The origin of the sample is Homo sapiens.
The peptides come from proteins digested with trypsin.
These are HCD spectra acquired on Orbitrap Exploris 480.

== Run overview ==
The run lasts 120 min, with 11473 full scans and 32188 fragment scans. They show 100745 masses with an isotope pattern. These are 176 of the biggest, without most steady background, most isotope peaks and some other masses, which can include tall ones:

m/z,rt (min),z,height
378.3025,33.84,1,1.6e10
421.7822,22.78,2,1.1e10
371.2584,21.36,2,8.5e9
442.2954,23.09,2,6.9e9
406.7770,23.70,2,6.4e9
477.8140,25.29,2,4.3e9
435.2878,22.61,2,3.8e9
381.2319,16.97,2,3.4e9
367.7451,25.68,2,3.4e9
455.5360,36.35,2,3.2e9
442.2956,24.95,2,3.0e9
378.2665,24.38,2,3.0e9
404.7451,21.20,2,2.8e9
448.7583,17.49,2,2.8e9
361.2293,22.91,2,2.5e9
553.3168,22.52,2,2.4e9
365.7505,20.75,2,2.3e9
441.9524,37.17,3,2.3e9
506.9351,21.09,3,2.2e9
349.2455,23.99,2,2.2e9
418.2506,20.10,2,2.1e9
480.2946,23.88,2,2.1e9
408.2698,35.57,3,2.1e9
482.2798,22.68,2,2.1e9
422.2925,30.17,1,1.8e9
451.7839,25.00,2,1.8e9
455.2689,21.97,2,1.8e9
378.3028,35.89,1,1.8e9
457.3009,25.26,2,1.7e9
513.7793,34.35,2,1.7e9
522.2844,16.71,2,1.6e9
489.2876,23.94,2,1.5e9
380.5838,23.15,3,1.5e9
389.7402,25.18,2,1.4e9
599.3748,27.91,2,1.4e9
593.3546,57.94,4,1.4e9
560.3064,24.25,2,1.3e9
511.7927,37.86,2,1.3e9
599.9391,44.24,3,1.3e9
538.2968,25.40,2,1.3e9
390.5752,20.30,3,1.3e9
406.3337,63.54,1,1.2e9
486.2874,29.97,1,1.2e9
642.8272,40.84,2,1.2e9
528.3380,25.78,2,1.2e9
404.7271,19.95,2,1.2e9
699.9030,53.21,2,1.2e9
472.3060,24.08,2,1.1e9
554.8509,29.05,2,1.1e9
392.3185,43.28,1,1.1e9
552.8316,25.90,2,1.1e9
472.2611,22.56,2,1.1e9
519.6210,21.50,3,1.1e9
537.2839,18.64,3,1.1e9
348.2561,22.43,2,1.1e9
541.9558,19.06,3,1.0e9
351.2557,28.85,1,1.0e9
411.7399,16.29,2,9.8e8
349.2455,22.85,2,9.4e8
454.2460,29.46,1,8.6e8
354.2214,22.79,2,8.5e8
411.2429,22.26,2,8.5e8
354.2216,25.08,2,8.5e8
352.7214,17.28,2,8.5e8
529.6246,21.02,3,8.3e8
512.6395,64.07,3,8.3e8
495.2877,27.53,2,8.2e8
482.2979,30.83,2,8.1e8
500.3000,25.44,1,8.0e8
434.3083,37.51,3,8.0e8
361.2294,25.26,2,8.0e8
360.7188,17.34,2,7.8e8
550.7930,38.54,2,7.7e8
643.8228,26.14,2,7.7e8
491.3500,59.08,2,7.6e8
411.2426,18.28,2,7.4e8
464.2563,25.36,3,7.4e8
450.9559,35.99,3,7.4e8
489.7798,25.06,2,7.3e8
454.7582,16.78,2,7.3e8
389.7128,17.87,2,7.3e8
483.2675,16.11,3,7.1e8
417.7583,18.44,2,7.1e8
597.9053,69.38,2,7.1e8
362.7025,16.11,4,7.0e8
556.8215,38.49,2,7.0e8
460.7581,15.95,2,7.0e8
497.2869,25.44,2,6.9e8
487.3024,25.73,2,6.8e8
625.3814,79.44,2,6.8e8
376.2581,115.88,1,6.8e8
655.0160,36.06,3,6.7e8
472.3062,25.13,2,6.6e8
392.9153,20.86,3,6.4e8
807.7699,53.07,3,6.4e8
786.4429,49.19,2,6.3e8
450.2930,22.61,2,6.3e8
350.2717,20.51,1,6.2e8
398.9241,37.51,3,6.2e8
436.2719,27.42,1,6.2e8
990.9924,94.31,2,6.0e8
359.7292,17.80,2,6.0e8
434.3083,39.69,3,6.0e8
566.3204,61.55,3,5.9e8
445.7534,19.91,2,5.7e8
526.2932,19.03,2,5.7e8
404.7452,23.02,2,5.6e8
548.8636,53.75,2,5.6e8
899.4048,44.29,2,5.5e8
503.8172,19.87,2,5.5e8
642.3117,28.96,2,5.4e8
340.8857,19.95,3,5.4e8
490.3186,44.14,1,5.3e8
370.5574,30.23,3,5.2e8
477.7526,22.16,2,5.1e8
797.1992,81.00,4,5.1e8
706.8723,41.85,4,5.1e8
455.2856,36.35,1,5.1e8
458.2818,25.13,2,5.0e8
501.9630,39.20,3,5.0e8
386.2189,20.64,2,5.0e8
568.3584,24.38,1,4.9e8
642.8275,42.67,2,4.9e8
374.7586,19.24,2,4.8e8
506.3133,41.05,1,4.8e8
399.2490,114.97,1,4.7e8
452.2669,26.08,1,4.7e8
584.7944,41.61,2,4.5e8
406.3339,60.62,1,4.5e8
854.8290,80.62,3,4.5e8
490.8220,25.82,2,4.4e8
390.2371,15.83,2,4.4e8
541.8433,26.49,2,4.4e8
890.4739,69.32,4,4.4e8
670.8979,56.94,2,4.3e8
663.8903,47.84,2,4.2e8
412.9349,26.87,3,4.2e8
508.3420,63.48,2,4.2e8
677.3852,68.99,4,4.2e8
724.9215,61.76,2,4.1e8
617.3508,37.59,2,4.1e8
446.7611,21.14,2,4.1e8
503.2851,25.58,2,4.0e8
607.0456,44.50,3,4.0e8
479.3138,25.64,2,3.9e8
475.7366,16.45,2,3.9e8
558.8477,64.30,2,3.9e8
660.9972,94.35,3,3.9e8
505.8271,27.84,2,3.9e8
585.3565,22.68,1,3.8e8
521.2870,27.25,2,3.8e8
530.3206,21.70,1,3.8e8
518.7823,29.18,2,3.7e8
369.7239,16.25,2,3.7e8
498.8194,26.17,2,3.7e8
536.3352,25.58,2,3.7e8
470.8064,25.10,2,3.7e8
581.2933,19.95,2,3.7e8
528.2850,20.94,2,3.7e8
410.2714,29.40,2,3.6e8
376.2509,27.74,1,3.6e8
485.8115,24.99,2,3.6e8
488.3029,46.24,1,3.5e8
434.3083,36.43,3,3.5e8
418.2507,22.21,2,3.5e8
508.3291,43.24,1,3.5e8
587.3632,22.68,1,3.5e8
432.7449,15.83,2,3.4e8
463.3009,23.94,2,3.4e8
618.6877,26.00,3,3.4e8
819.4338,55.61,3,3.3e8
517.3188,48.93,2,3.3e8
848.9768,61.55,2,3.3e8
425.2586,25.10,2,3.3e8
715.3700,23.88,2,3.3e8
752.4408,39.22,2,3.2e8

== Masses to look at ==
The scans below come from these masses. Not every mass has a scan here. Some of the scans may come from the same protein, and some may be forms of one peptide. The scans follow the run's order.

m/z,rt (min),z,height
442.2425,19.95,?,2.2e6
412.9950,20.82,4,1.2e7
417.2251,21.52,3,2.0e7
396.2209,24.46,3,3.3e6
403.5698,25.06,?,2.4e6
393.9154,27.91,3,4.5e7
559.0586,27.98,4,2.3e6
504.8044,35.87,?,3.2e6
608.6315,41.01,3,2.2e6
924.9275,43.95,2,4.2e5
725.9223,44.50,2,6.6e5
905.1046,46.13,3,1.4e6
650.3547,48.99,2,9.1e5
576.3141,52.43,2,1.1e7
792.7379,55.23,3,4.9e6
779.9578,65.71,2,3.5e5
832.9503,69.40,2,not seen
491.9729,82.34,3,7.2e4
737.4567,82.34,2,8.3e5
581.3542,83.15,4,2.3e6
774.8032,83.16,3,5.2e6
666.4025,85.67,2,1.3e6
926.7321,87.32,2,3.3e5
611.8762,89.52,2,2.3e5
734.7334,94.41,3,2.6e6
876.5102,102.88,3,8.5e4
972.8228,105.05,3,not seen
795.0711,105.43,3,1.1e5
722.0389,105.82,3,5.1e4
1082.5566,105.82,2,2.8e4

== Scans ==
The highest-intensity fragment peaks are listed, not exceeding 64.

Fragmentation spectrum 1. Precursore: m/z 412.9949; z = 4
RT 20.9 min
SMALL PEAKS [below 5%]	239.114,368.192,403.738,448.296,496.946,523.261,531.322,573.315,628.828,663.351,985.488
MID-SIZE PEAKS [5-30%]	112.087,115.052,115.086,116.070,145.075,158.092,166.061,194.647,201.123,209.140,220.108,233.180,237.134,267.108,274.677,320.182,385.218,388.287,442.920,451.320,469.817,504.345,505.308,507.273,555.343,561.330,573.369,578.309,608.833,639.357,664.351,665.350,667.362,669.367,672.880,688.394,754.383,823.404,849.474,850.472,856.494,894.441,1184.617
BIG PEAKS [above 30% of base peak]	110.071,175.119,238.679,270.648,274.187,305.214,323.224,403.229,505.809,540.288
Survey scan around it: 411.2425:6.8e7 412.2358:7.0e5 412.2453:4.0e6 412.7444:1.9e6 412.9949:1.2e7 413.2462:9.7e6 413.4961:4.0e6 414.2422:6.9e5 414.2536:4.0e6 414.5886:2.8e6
Fragment annotation: Imm-H = 110.071, Imm-R-NH3 = 112.087, y1-NH3 = 158.092, y1 = 175.119, VH-CO internal = 209.140, VH internal = 237.134, HE-CO internal = 239.114, HE internal = 267.108, y4(2+) = 270.648, y2 = 274.187, tag ion = 305.214, y5(2+) = 320.182, y3-H2O = 385.218, y3 = 403.229, b3(2+) = 448.296, b4(2+) = 505.809, y4-NH3 = 523.261, y4 = 540.288, b5(2+) = 555.343, y5 = 639.357, b7(2+) = 688.394, y6 = 754.383, y7-H2O = 823.404, y8-H2O = 894.441
Sequence: (+304.21)-K(+304.21)ASDVHEVR
Assignment confidence: secure
Source protein: Pyruvate kinase PKM (PKM, P14618)

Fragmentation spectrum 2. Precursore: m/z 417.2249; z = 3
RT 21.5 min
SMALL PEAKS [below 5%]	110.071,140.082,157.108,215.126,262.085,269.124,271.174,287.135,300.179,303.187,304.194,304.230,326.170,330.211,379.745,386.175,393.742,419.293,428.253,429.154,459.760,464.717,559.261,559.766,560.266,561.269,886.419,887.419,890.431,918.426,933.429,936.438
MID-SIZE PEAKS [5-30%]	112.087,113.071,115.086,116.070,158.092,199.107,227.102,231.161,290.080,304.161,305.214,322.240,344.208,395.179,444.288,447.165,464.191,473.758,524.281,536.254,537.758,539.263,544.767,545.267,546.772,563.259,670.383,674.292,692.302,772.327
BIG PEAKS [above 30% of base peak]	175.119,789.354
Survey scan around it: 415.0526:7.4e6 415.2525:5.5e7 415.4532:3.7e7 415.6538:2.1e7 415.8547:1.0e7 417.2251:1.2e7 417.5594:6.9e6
Fragment annotation: Imm-R-NH3 = 112.087, y1-H2O = 157.108, y1-NH3 = 158.092, y1 = 175.119, PE-CO internal = 199.107, PE internal = 227.102, b1(2+) = 231.161, C(+57.02)E-CO internal = 262.085, b2-NH3(2+) = 271.174, y2-NH3 = 287.135, C(+57.02)E internal = 290.080, y2 = 304.161, tag ion = 305.214, PEV internal = 326.170, b3(2+) = 344.208, y6-H2O(2+) = 386.175, b4(2+) = 393.742, y6(2+) = 395.179, y3-NH3 = 447.165, y3 = 464.191, b5(2+) = 473.758, y4 = 563.259, b3-NH3 = 670.383, y5-H2O = 674.292, y5 = 692.302, y6-NH3 = 772.327, y6 = 789.354
Sequence: (+304.21)-RPEVC(+57.02)ER
Assignment confidence: secure
Source protein: Thrombospondin-2 (THBS2, P35442)

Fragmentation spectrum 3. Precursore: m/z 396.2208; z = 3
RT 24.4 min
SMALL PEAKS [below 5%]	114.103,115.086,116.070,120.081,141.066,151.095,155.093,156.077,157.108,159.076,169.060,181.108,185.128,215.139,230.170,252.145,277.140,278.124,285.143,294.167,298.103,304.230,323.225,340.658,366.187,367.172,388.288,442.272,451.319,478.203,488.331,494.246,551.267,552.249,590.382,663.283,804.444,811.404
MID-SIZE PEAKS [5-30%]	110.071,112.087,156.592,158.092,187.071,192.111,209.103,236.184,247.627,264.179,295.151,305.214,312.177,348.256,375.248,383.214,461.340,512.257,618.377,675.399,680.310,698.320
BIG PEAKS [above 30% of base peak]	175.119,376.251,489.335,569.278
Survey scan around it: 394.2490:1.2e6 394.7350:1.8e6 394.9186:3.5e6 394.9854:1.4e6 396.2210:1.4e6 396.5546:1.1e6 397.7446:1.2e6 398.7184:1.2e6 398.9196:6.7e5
Fragment annotation: Imm-H = 110.071, Imm-R-NH3 = 112.087, y2(2+) = 156.592, y1-H2O = 157.108, y1-NH3 = 158.092, EG-CO internal = 159.076, EG-H2O internal = 169.060, y1 = 175.119, AH-CO internal = 181.108, EG internal = 187.071, y3(2+) = 192.111, AH internal = 209.103, y4-H2O(2+) = 247.627, y5(2+) = 285.143, y2-H2O = 294.167, y2-NH3 = 295.151, tag ion = 305.214, y2 = 312.177, y6-H2O(2+) = 340.658, a1 = 348.256, y3-NH3 = 366.187, b1 = 376.251, y3 = 383.214, a2 = 461.340, b2 = 489.335, y4-H2O = 494.246, y4 = 512.257, y5-H2O = 551.267, y5-NH3 = 552.249, y5 = 569.278, a3 = 590.382, b3 = 618.377, b4 = 675.399, y6-H2O = 680.310, y6 = 698.320, b5 = 804.444, y7 = 811.404
Sequence: (+304.21)-ALEGEAHR
Assignment confidence: secure
Source protein: Neutrophil cytosol factor 2 (NCF2, P19878)

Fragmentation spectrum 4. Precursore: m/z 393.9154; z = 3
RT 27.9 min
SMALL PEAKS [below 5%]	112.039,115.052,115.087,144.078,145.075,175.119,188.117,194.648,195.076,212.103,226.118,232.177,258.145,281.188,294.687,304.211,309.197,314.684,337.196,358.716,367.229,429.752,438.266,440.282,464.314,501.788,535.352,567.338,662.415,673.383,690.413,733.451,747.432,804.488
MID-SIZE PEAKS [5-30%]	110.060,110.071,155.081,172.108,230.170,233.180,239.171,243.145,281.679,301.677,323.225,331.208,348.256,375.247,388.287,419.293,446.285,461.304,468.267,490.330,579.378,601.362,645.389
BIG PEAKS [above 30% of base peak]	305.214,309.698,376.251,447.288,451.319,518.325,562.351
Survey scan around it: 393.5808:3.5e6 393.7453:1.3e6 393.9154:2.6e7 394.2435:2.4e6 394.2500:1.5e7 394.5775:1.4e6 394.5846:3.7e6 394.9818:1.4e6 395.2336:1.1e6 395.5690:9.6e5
Fragment annotation: GP internal = 155.081, AGP internal = 226.118, y3-NH3(2+) = 281.679, tag ion = 305.214, a1 = 348.256, y5-NH3(2+) = 358.716, y5(2+) = 367.229, b1 = 376.251, a2 = 419.293, b2 = 447.288, y1 = 451.319, y2-H2O = 490.330, y3-NH3 = 562.351, y3 = 579.378, b4 = 601.362, y5 = 733.451, y6 = 804.488
Sequence: (+304.21)-AAGPAGK(+304.21)
Assignment confidence: favoured
Source protein: Spliceosome associated factor 3, U4/U6 recycling protein (SART3, Q15020), if the peptide is right

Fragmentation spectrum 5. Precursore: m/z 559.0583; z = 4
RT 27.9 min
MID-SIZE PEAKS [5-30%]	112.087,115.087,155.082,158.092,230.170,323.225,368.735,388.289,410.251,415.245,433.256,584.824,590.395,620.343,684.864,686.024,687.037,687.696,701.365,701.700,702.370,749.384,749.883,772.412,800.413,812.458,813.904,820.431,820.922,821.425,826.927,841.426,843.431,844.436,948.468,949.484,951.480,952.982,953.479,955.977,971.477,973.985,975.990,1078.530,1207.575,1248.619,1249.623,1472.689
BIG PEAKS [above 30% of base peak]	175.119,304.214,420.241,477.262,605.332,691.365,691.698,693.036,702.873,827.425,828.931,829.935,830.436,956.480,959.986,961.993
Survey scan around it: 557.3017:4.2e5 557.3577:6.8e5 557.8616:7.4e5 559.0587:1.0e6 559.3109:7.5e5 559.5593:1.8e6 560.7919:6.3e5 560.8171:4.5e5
Fragment annotation: Imm-R-NH3 = 112.087, y1-NH3 = 158.092, y1 = 175.119, y2(2+) = 304.214, y3(2+) = 368.735, GPVR internal = 410.251, b5(2+) = 415.245, b1 = 420.241, y4(2+) = 433.256, b2 = 477.262, b8(2+) = 584.824, y2-NH3 = 590.395, y13(3+) = 605.332, b9(2+) = 620.343, b10(2+) = 684.864, b13(3+) = 687.037, y9(2+) = 702.873, b11(2+) = 749.384, b11(2+)+i = 749.883, y10-NH3(2+) = 772.412, b5-NH3 = 812.458, b12(2+) = 813.904, EEEK(+304.21) internal = 820.431
Sequence: (+304.21)-DGPVRPQNAEEEK(+304.21)R
Assignment confidence: secure
Source protein: Zinc transporter SLC39A7 (SLC39A7, Q92504)

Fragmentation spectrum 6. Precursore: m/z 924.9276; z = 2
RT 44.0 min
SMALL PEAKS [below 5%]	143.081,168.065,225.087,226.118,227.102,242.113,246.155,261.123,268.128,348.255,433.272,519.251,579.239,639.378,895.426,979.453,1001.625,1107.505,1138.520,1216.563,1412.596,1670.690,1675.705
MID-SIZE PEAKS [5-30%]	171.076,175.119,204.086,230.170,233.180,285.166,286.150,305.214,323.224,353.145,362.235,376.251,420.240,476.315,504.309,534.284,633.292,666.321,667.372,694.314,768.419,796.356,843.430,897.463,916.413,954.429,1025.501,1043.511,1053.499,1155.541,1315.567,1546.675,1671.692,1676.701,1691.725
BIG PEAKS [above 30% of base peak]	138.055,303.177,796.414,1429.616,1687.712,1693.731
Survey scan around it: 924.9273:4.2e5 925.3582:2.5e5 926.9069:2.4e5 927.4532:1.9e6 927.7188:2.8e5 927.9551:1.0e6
Fragment annotation: y1 = 175.119, PY internal = 261.123, y2-H2O = 285.166, y2-NH3 = 286.150, y2 = 303.177, tag ion = 305.214, b1 = 420.240, y4 = 519.251, b2 = 534.284, y5 = 633.292, a3 = 666.321, b3 = 694.314, y6 = 796.356, y7 = 895.426, prec-NH3(2+) = 916.413, b5 = 954.429, a6 = 1025.501, b6 = 1053.499, y9-NH3 = 1138.520, y9 = 1155.541, b7 = 1216.563, y10 = 1315.567, y11-NH3 = 1412.596, y11 = 1429.616, b10 = 1546.675
Sequence: (+304.21)-DNC(+57.02)PYVYNTDQR
Assignment confidence: secure
Source protein: Thrombospondin-2 (THBS2, P35442)

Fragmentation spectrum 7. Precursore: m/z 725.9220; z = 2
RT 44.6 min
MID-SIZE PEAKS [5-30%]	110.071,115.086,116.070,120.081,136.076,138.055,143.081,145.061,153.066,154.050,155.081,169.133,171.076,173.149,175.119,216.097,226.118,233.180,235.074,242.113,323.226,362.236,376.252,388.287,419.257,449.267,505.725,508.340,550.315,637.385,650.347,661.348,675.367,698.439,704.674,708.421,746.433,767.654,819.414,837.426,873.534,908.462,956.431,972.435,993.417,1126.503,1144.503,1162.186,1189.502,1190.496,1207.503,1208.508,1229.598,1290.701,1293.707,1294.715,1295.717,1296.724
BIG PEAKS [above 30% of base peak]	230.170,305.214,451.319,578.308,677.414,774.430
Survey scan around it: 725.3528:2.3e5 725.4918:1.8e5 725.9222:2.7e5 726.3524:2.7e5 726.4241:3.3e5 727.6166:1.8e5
Fragment annotation: tag ion = 305.214, b1 = 362.236, b2 = 449.267, y1 = 451.319, a3 = 550.315, b3 = 578.308, b4 = 675.367, y3 = 677.414, a5 = 746.433, b5 = 774.430, y5 = 873.534
Sequence: (+304.21)-GSEPVPEK(+304.21)
Assignment confidence: probable
Source protein: Stromal membrane-associated protein 2 (SMAP2, Q8WU79)

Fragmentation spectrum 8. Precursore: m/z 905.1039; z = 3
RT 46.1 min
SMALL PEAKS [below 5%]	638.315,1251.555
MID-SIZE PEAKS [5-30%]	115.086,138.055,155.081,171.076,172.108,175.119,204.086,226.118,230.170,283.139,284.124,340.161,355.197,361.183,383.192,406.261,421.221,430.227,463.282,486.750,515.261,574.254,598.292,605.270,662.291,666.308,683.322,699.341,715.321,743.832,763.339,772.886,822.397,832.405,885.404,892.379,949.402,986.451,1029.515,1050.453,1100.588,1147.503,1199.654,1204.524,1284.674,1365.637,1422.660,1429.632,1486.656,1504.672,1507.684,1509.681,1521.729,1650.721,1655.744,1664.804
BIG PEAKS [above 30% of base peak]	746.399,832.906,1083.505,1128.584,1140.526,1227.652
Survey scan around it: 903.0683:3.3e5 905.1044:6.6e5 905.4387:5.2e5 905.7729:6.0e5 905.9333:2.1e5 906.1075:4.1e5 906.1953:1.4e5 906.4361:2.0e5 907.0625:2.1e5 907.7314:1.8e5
Fragment annotation: GP internal = 155.081, GP(+15.99) internal = 171.076, y1 = 175.119, PQ internal = 226.118, GPQ internal = 283.139, GP(+15.99)P(+15.99) internal = 284.124, GPQG internal = 340.161, y3 = 361.183, P(+15.99)P(+15.99)GV internal = 383.192, b1 = 406.261, b2 = 463.282, y11(2+) = 574.254, y6-CH4SO = 598.292, y5 = 605.270, y6 = 662.291, y14-CH4SO(2+) = 683.322, y7-CH4SO = 699.341, y14(2+) = 715.321, y15(2+) = 743.832, b5 = 746.399, y7 = 763.339, y9-CH4SO = 885.404, y8 = 892.379, y9 = 949.402, y10-CH4SO = 986.451, b8 = 1029.515, y10 = 1050.453, y11-CH4SO = 1083.505, a9 = 1100.588, b9 = 1128.584, y12-CH4SO = 1140.526, y11 = 1147.503, a10 = 1199.654, y12 = 1204.524, b10 = 1227.652, b11 = 1284.674, y14-CH4SO = 1365.637, y15-CH4SO = 1422.660, y14 = 1429.632, y15 = 1486.656, y16-CH4SO = 1521.729
Sequence: (+304.21)-TGP(+15.99)P(+15.99)GP(+15.99)P(+15.99)GVVGPQGPTGETGPM(+15.99)GER
Assignment confidence: uncertain
Alternative assignments: (+304.21)-TGP(+15.99)P(+15.99)GP(+15.99)P(+15.99)GVVGPQGPTGETGP(+15.99)MGER (outside chance)
Source protein: Collagen alpha-1(V) chain (COL5A1, P20908), if the peptide is right

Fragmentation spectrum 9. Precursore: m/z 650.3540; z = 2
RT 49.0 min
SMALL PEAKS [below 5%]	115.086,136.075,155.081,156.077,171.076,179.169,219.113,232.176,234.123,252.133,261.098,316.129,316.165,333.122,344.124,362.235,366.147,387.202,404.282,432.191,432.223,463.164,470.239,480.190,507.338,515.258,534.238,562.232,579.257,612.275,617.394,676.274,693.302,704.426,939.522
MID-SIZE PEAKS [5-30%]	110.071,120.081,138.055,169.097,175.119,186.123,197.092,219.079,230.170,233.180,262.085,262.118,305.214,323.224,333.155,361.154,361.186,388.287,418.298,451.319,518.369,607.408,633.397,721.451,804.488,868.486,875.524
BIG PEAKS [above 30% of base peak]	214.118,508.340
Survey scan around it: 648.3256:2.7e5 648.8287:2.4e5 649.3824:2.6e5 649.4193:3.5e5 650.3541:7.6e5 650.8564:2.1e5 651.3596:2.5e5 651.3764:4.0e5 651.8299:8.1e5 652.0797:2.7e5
Fragment annotation: Imm-F = 120.081, a2 = 186.123, b2-NH3 = 197.092, b2 = 214.118, AM(+15.99) internal = 219.079, FA internal = 219.113, NF-CO internal = 234.123, M(+15.99)N internal = 262.085, NF internal = 262.118, tag ion = 305.214, AM(+15.99)N internal = 333.122, NFA internal = 333.155, M(+15.99)NV internal = 361.154, b3 = 361.186, FAM(+15.99) internal = 366.147, AM(+15.99)NV internal = 432.191, b4 = 432.223, y1 = 451.319, NFAM(+15.99) internal = 480.190, y2 = 508.340, b5-CH4SO = 515.258, b5-NH3 = 562.232, b5 = 579.257, y3 = 607.408, b6-NH3 = 676.274, b6 = 693.302, y4-NH3 = 704.426, y4 = 721.451, y5-CH4SO = 804.488, y5 = 868.486, y6-CH4SO = 875.524, y6 = 939.522
Sequence: VNFAM(+15.99)NVGK(+304.21)
Assignment confidence: secure
Source protein: Pyruvate kinase PKM (PKM, P14618)

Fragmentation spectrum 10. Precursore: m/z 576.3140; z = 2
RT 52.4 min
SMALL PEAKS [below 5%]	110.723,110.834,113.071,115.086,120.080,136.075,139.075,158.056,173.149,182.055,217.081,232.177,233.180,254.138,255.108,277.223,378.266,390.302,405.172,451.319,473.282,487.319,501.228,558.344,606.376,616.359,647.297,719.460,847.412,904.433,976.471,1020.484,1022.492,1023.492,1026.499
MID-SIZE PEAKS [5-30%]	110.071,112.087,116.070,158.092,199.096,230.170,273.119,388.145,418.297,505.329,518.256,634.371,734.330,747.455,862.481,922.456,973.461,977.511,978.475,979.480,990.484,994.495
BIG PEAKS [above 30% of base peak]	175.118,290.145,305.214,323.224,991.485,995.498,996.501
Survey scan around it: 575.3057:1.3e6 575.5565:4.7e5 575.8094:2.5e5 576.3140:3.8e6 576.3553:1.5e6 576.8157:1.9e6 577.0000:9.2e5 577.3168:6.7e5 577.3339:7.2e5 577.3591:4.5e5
Fragment annotation: Imm-R-NH3 = 112.087, y1-NH3 = 158.092, y1 = 175.118, SE internal = 217.081, y2-NH3 = 273.119, y2 = 290.145, tag ion = 305.214, y3-NH3 = 388.145, a1 = 390.302, y3 = 405.172, b1 = 418.297, b2-H2O = 487.319, y4-NH3 = 501.228, b2 = 505.329, y4 = 518.256, a3 = 606.376, b3-H2O = 616.359, b3 = 634.371, y5 = 647.297, a4 = 719.460, y6 = 734.330, b4 = 747.455, b5 = 862.481, b6 = 977.511
Sequence: (+304.21)-LSELDDR
Assignment confidence: secure
Source protein: Vesicle-associated membrane protein 2 (VAMP2, P63027) (or a close relative)

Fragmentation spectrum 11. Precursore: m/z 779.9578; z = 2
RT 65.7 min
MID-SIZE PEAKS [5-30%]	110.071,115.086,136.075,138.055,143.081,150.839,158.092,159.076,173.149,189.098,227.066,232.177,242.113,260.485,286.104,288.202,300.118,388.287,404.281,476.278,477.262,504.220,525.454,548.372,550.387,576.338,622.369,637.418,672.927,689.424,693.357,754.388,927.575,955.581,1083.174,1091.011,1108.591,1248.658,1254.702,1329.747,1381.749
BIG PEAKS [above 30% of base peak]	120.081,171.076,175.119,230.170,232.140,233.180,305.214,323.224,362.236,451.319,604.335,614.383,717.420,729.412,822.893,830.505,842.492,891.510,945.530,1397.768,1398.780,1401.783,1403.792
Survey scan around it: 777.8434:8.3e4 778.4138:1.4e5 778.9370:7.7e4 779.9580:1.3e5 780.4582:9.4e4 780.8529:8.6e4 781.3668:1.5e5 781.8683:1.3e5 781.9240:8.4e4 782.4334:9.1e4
Fragment annotation: Imm-Y = 136.075, tag ion = 305.214, b1 = 362.236, y1 = 451.319, b2 = 476.278, a3 = 576.338, b3 = 604.335, y2 = 614.383, a4 = 689.424, b4 = 717.420, y3 = 729.412, b5 = 830.505, y4 = 842.492, b6 = 945.530, y5 = 955.581, b7 = 1108.591
Sequence: (+304.21)-GNQLIDYK(+304.21)
Assignment confidence: secure
Source protein: Neutrophil cytosol factor 2 (NCF2, P19878)

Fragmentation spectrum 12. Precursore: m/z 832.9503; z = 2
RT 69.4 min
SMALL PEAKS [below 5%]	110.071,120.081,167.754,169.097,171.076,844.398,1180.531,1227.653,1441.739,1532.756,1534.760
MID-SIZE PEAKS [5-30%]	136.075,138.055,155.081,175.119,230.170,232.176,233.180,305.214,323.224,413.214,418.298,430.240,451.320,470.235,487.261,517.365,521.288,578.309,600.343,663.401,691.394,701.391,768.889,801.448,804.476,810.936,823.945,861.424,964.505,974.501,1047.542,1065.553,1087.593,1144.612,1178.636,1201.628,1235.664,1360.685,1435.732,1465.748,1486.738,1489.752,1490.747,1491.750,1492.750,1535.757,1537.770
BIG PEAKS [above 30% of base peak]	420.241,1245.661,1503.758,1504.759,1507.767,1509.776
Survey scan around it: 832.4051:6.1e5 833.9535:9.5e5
Fragment annotation: y1 = 175.119, tag ion = 305.214, y4-NH3 = 413.214, b1 = 420.241, y4 = 430.240, y5-NH3 = 470.235, y5 = 487.261, b2 = 521.288, b3 = 578.309, y6 = 600.343, a4 = 663.401, b4 = 691.394, y7 = 701.391, b5 = 804.476, prec-H2O(2+) = 823.945, y8-NH3 = 844.398, y8 = 861.424, b6 = 964.505, y9 = 974.501, b7-H2O = 1047.542, b7 = 1065.553, y10 = 1087.593, y11 = 1144.612, b8 = 1178.636, y12-H2O = 1227.653, b9 = 1235.664, y12 = 1245.661
Sequence: (+304.21)-N(+0.98)TGIIC(+57.02)TIGPASR
Assignment confidence: secure
Source protein: Pyruvate kinase PKM (PKM, P14618)

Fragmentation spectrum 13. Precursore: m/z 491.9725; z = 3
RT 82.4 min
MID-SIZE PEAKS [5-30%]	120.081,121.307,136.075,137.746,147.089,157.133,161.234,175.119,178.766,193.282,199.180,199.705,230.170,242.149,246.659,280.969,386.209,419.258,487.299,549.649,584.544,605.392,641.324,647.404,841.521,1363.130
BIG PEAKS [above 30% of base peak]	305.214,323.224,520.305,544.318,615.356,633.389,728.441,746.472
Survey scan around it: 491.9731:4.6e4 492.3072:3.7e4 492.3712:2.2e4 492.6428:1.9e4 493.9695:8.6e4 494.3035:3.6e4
Fragment annotation: y1 = 175.119, LQ internal = 242.149, tag ion = 305.214, b1 = 419.258, y4 = 487.299, b2 = 520.305, y5 = 544.318, a3 = 605.392, y6 = 615.356, b3 = 633.389, y7 = 728.441, b4 = 746.472, y8 = 841.521
Sequence: (+304.21)-NTLLIAGLQAR
Assignment confidence: secure
Source protein: Dolichyl-diphosphooligosaccharide--protein glycosyltransferase 48 kDa subunit (DDOST, P39656)

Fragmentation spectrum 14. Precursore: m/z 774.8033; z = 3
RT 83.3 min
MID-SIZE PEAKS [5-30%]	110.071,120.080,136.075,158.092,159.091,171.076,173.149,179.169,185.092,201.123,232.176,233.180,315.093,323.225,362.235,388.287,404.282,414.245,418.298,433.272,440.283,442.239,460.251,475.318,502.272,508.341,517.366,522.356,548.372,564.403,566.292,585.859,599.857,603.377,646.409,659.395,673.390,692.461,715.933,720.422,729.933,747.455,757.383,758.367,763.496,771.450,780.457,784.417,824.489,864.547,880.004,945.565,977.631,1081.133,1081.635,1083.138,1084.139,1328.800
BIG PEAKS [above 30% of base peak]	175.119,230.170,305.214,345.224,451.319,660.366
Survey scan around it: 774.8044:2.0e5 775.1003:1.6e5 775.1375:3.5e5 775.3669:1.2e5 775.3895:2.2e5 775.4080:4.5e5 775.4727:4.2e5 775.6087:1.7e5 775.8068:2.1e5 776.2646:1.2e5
Fragment annotation: Imm-F = 120.080, tag ion = 305.214, b1 = 433.272, y1 = 451.319, y2 = 564.403, b5(2+) = 599.857, b6(2+) = 673.390, y3 = 692.461, b7(2+) = 729.933, y4 = 763.496, b8-H2O(2+) = 771.450, b8(2+) = 780.457, y5 = 864.547, b10(2+) = 880.004, y11(2+) = 945.565, y6 = 977.631
Sequence: (+304.21)-QK(+304.21)EGFFLTAQLK(+304.21)
Assignment confidence: secure
Source protein: Thrombospondin-2 (THBS2, P35442)

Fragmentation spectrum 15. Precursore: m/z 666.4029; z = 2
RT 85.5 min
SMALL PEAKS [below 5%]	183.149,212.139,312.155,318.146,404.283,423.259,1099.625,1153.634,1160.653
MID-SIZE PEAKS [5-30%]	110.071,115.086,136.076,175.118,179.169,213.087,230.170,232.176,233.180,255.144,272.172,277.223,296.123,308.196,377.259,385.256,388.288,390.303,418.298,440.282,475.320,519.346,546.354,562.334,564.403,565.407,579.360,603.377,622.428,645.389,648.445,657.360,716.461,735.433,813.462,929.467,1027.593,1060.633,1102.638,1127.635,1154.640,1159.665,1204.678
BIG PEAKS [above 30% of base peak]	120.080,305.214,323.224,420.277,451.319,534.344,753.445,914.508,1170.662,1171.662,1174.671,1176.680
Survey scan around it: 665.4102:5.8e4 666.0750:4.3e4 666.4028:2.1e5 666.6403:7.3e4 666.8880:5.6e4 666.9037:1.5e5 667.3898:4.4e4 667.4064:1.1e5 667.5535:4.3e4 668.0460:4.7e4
Fragment annotation: Imm-F = 120.080, y1 = 175.118, y2-NH3 = 255.144, y2 = 272.172, tag ion = 305.214, PPL internal = 308.196, y3 = 385.256, a1 = 390.303, b1 = 418.298, b2 = 519.346, y5-NH3 = 562.334, y5 = 579.360, b4-H2O = 735.433, b4 = 753.445, y7 = 813.462, y8 = 914.508, b7 = 1060.633
Sequence: (+304.21)-ITFSPPLPR
Assignment confidence: secure
Source protein: L-amino-acid oxidase (IL4I1, Q96RQ9)

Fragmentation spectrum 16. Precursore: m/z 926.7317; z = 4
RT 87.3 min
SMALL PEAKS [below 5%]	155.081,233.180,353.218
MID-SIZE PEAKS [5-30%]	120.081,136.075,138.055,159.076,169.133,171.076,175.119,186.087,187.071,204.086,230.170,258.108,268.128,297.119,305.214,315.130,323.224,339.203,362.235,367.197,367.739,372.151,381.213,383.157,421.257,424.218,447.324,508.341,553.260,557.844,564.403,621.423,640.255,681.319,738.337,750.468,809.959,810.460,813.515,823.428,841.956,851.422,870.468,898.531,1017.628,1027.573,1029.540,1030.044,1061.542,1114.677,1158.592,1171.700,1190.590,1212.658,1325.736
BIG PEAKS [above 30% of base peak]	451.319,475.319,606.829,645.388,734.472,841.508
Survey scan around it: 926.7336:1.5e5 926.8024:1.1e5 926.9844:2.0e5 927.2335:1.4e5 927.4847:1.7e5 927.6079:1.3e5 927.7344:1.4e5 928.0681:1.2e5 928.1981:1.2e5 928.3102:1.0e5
Fragment annotation: GP internal = 155.081, GE-CO internal = 159.076, P(+15.99)G internal = 171.076, QG internal = 186.087, GE internal = 187.071, EQ internal = 258.108, P(+15.99)GP internal = 268.128, GEQ-H2O internal = 297.119, tag ion = 305.214, GEQ internal = 315.130, b1 = 362.235, P(+15.99)GPV internal = 367.197, y4(2+) = 367.739, GEQG internal = 372.151, IP(+15.99)GP internal = 381.213, P(+15.99)GPD internal = 383.157, P(+15.99)GPVG internal = 424.218, a2 = 447.324, y1 = 451.319, b2 = 475.319, P(+15.99)GPVGE internal = 553.260, y8(2+) = 557.844, y2 = 564.403, y3 = 621.423, b4 = 645.388, y4 = 734.472, y14-CH4SO(2+) = 809.959, y14-CH4SO(2+)+i = 810.460, a6 = 813.515, b6 = 841.508, y14(2+) = 841.956, y15(2+) = 870.468, b7 = 898.531, y7 = 1017.628, b8 = 1027.573, y19-CH4SO(2+) = 1029.540, y19-CH4SO(2+)+i = 1030.044, y19(2+) = 1061.542, y8 = 1114.677, y9 = 1171.700, b10 = 1212.658, b11 = 1325.736
Sequence: (+304.21)-GIP(+15.99)GPVGEQGLP(+15.99)GSP(+15.99)GPDGPP(+15.99)GPM(+15.99)GPP(+15.99)GLP(+15.99)GLK(+304.21)
Assignment confidence: outside chance
Alternative assignments: (+304.21)-GIP(+15.99)GPVGEQGLP(+15.99)GSP(+15.99)GPDGP(+15.99)P(+15.99)GPMGPP(+15.99)GLP(+15.99)GLK(+304.21) (outside chance); (+304.21)-GIP(+15.99)GPVGEQGLP(+15.99)GSP(+15.99)GPDGPP(+15.99)GP(+15.99)MGPP(+15.99)GLP(+15.99)GLK(+304.21) (outside chance)
Source protein: Collagen alpha-1(V) chain (COL5A1, P20908), if the peptide is right

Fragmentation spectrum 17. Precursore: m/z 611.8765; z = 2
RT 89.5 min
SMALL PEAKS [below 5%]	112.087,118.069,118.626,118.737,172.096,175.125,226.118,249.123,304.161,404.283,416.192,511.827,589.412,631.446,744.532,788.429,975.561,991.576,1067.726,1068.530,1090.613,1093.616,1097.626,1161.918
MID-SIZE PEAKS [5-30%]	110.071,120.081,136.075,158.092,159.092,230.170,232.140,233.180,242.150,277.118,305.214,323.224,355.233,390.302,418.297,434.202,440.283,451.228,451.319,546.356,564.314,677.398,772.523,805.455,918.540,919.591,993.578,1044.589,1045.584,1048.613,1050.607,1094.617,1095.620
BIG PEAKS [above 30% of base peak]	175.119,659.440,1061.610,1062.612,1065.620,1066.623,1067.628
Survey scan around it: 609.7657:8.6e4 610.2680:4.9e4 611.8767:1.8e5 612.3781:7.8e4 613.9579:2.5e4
Fragment annotation: Imm-R-NH3 = 112.087, Imm-F = 120.081, y1-NH3 = 158.092, y1 = 175.119, y2 = 304.161, tag ion = 305.214, QLI internal = 355.233, a1 = 390.302, b1 = 418.297, y3-NH3 = 434.202, y3 = 451.228, b2 = 546.356, y4 = 564.314, a3 = 631.446, b3 = 659.440, y5 = 677.398, a4 = 744.532, b4 = 772.523, y6-NH3 = 788.429, y6 = 805.455, b5 = 919.591
Sequence: (+304.21)-IQLIFER
Assignment confidence: secure
Source protein: Spliceosome associated factor 3, U4/U6 recycling protein (SART3, Q15020)

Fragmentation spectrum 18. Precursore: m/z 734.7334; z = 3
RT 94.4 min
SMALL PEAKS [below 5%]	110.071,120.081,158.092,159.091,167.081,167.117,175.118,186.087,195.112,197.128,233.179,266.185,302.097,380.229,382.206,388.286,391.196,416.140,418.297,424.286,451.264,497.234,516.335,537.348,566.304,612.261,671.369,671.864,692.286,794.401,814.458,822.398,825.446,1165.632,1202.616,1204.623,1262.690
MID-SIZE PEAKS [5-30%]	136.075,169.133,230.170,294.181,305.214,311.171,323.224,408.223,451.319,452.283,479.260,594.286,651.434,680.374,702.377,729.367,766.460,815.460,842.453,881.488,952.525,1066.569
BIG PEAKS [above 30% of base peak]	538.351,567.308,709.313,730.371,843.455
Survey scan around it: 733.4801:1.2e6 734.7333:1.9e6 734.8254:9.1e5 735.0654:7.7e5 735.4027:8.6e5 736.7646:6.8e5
Fragment annotation: Imm-F = 120.081, Imm-Y = 136.075, NA-CO internal = 158.092, PP-CO internal = 167.117, PV-CO internal = 169.133, NA internal = 186.087, PP internal = 195.112, PV internal = 197.128, PPV internal = 294.181, ADD internal = 302.097, tag ion = 305.214, PVN internal = 311.171, PVNA internal = 382.206, PPVN internal = 408.223, NADD internal = 416.140, a1 = 424.286, y1 = 451.319, b1 = 452.283, PPVNA internal = 479.260, PVNAD internal = 497.234, y2 = 538.351, b2 = 567.308, PPVNAD internal = 594.286, PVNADD internal = 612.261, y3 = 651.434, y10-H2O(2+) = 671.369, y10-NH3(2+) = 671.864, y10(2+) = 680.374, a3 = 702.377, b3 = 730.371, y4 = 766.460, a4 = 815.460, b4-H2O = 825.446, b4 = 843.455, y5 = 881.488, y6 = 952.525, y7 = 1066.569, y8 = 1165.632, y9 = 1262.690
Sequence: (+304.21)-FDYIPPVNADDLSK(+304.21)
Assignment confidence: secure
Source protein: Thrombospondin-2 (THBS2, P35442)

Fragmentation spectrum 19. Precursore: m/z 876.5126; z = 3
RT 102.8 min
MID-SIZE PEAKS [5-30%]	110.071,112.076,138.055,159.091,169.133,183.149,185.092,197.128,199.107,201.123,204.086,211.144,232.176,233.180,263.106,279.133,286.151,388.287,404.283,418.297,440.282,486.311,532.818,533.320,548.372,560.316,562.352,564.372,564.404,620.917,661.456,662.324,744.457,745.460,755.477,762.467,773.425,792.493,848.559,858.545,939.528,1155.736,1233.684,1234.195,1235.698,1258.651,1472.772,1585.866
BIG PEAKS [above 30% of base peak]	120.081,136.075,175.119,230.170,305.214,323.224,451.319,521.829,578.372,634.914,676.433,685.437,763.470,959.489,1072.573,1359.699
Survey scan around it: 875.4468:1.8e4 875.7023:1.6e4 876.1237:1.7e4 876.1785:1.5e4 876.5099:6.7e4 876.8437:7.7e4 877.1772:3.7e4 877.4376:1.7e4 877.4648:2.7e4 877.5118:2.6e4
Fragment annotation: Imm-F = 120.081, Imm-W = 159.091, y1 = 175.119, y2-NH3 = 286.151, tag ion = 305.214, b3(2+) = 486.311, b4(2+) = 521.829, y5 = 560.316, b5(2+) = 578.372, b6(2+) = 634.914, b7-H2O(2+) = 676.433, b7(2+) = 685.437, y7 = 773.425, y9 = 959.489, y10 = 1072.573, b5 = 1155.736, y11 = 1258.651, y12 = 1359.699, y13 = 1472.772, y14 = 1585.866
Sequence: (+304.21)-SK(+304.21)FALITWIGENVSGLQR
Assignment confidence: secure
Source protein: Coactosin-like protein (COTL1, Q14019)

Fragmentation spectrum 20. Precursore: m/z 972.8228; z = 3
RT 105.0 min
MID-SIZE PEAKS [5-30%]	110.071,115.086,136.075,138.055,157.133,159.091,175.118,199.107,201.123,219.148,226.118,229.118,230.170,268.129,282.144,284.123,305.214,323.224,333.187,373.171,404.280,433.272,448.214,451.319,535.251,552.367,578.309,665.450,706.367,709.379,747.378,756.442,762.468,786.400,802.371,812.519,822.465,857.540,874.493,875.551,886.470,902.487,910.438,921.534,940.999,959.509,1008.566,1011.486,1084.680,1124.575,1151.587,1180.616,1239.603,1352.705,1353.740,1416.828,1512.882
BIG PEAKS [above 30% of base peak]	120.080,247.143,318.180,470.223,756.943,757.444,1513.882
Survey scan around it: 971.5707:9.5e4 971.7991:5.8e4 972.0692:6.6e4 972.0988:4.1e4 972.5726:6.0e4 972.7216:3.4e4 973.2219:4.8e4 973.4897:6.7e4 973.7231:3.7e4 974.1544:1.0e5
Fragment annotation: Imm-F = 120.080, Imm-Y = 136.075, Imm-W = 159.091, y1 = 175.118, GPA internal = 226.118, PAD internal = 284.123, tag ion = 305.214, y3 = 333.187, b1 = 433.272, y4 = 448.214, b3 = 709.379, y6 = 747.378, b4 = 822.465, y7 = 910.438, b5 = 921.534, b6 = 1008.566, y8 = 1011.486, y9 = 1124.575, b8 = 1180.616, y10 = 1239.603
Sequence: (+304.21)-QFEIVSN(+0.98)GPADTLDLTYWIDGTR
Assignment confidence: probable
Source protein: Thrombospondin-2 (THBS2, P35442)

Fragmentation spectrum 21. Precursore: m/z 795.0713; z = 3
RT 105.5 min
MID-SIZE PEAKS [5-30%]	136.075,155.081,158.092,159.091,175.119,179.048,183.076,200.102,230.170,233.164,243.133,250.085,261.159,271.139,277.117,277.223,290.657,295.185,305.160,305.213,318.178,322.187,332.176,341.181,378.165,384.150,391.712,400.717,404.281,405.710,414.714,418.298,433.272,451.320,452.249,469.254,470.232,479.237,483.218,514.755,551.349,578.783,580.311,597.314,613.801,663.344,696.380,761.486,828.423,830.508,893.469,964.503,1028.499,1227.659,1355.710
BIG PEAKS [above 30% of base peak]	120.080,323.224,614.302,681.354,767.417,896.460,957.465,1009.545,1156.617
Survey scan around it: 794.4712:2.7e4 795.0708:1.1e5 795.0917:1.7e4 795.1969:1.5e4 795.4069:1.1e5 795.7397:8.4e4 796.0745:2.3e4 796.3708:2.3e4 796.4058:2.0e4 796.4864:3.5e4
Fragment annotation: Imm-F = 120.080, y1-NH3 = 158.092, y1 = 175.119, AQ internal = 200.102, FL-CO internal = 233.164, LE internal = 243.133, FL internal = 261.159, AQA internal = 271.139, FE internal = 277.117, y2-NH3 = 305.160, tag ion = 305.213, y2 = 322.187, TFE internal = 378.165, b1 = 433.272, y3 = 469.254, b2 = 580.311, y4 = 597.314, b3-H2O = 663.344, b3 = 681.354, y5 = 696.380, y6 = 767.417, b4 = 828.423, b5-CH4SO = 893.469, y7 = 896.460, b5 = 957.465, b6-CH4SO = 964.503, y8 = 1009.545, b6 = 1028.499, y9 = 1156.617, y10 = 1227.659, y11 = 1355.710
Sequence: (+304.21)-QM(+15.99)TFEAQAFLEAVQFFR
Assignment confidence: secure
Source protein: Protein Niban 1 (NIBAN1, Q9BZQ8)

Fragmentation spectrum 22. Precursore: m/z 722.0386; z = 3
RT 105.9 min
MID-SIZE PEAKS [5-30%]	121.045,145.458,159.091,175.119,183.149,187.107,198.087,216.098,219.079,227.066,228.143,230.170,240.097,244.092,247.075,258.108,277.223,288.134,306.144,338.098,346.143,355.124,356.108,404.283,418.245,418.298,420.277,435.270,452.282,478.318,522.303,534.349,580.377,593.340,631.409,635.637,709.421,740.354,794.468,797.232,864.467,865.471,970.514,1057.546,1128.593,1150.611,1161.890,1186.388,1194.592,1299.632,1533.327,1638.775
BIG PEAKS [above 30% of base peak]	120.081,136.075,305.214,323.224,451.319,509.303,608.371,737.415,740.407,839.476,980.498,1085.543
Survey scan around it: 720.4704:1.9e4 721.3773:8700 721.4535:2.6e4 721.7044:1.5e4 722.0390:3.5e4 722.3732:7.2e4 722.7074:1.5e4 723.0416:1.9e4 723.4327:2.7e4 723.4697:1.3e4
Fragment annotation: Imm-F = 120.081, y1 = 175.119, QD-CO internal = 216.098, DM-CO internal = 219.079, EQ-H2O internal = 240.097, QD internal = 244.092, DM internal = 247.075, EQ internal = 258.108, FAS-H2O internal = 288.134, tag ion = 305.214, FAS internal = 306.144, VDM internal = 346.143, y3-NH3 = 418.245, y3 = 435.270, b1 = 452.282, b2 = 509.303, y4 = 522.303, a3 = 580.377, y5 = 593.340, b3 = 608.371, a4 = 709.421, b4 = 737.415, y6 = 740.407, y7 = 839.476, b5 = 865.471, y8 = 970.514, b6 = 980.498, y9 = 1085.543, b8 = 1194.592, y11 = 1299.632, y14-NH3 = 1638.775
Sequence: (+304.21)-FGVEQDVDMVFASFIR
Assignment confidence: secure
Source protein: Pyruvate kinase PKM (PKM, P14618)

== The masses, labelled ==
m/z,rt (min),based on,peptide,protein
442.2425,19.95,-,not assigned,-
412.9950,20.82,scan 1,(+304.21)-K(+304.21)ASDVHEVR,PKM
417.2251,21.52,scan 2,(+304.21)-RPEVC(+57.02)ER,THBS2
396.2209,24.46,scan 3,(+304.21)-ALEGEAHR,NCF2
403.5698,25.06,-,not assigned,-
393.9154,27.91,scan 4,(+304.21)-AAGPAGK(+304.21) (uncertain),"SART3, if the peptide is right"
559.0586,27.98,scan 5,(+304.21)-DGPVRPQNAEEEK(+304.21)R,SLC39A7
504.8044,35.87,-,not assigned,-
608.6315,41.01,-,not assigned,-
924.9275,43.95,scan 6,(+304.21)-DNC(+57.02)PYVYNTDQR,THBS2
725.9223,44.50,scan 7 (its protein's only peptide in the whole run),(+304.21)-GSEPVPEK(+304.21),SMAP2 (rests on one peptide)
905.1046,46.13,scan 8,(+304.21)-TGP(+15.99)P(+15.99)GP(+15.99)P(+15.99)GVVGPQGPTGETGPM(+15.99)GER (uncertain),"COL5A1, if the peptide is right"
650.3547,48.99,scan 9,VNFAM(+15.99)NVGK(+304.21),PKM
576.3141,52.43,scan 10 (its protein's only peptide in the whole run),(+304.21)-LSELDDR,VAMP2 (or a close relative) (rests on one peptide)
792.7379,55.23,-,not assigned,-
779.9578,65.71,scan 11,(+304.21)-GNQLIDYK(+304.21),NCF2
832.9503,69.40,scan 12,(+304.21)-N(+0.98)TGIIC(+57.02)TIGPASR,PKM
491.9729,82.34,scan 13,(+304.21)-NTLLIAGLQAR,DDOST
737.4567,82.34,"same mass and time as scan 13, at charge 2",(+304.21)-NTLLIAGLQAR,DDOST
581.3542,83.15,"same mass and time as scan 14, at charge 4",(+304.21)-QK(+304.21)EGFFLTAQLK(+304.21),THBS2
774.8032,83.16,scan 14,(+304.21)-QK(+304.21)EGFFLTAQLK(+304.21),THBS2
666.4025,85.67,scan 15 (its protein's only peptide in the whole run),(+304.21)-ITFSPPLPR,IL4I1 (rests on one peptide)
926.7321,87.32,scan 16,(+304.21)-GIP(+15.99)GPVGEQGLP(+15.99)GSP(+15.99)GPDGPP(+15.99)GPM(+15.99)GPP(+15.99)GLP(+15.99)GLK(+304.21) (only a guess),"COL5A1, if the peptide is right"
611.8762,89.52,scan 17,(+304.21)-IQLIFER,SART3
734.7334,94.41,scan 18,(+304.21)-FDYIPPVNADDLSK(+304.21),THBS2
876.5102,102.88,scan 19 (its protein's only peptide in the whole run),(+304.21)-SK(+304.21)FALITWIGENVSGLQR,COTL1 (rests on one peptide)
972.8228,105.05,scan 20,(+304.21)-QFEIVSN(+0.98)GPADTLDLTYWIDGTR,THBS2
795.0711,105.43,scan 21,(+304.21)-QM(+15.99)TFEAQAFLEAVQFFR,NIBAN1
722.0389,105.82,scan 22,(+304.21)-FGVEQDVDMVFASFIR,PKM
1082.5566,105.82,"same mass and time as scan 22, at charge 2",(+304.21)-FGVEQDVDMVFASFIR,PKM

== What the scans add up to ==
- Scans 1, 9, 12 and 22: 4 peptides of Pyruvate kinase PKM (PKM, P14618). These scans cover residues 44-56, 231-255 and 490-498 of its 531 residues.
- Scans 2, 6, 14, 18 and 20: 5 peptides of Thrombospondin-2 (THBS2, P35442). These scans cover residues 60-73, 80-91, 112-134, 262-268 and 813-824 of its 1172 residues.
- Scans 3 and 11: 2 peptides of Neutrophil cytosol factor 2 (NCF2, P19878). These scans cover residues 103-110 and 239-246 of its 526 residues.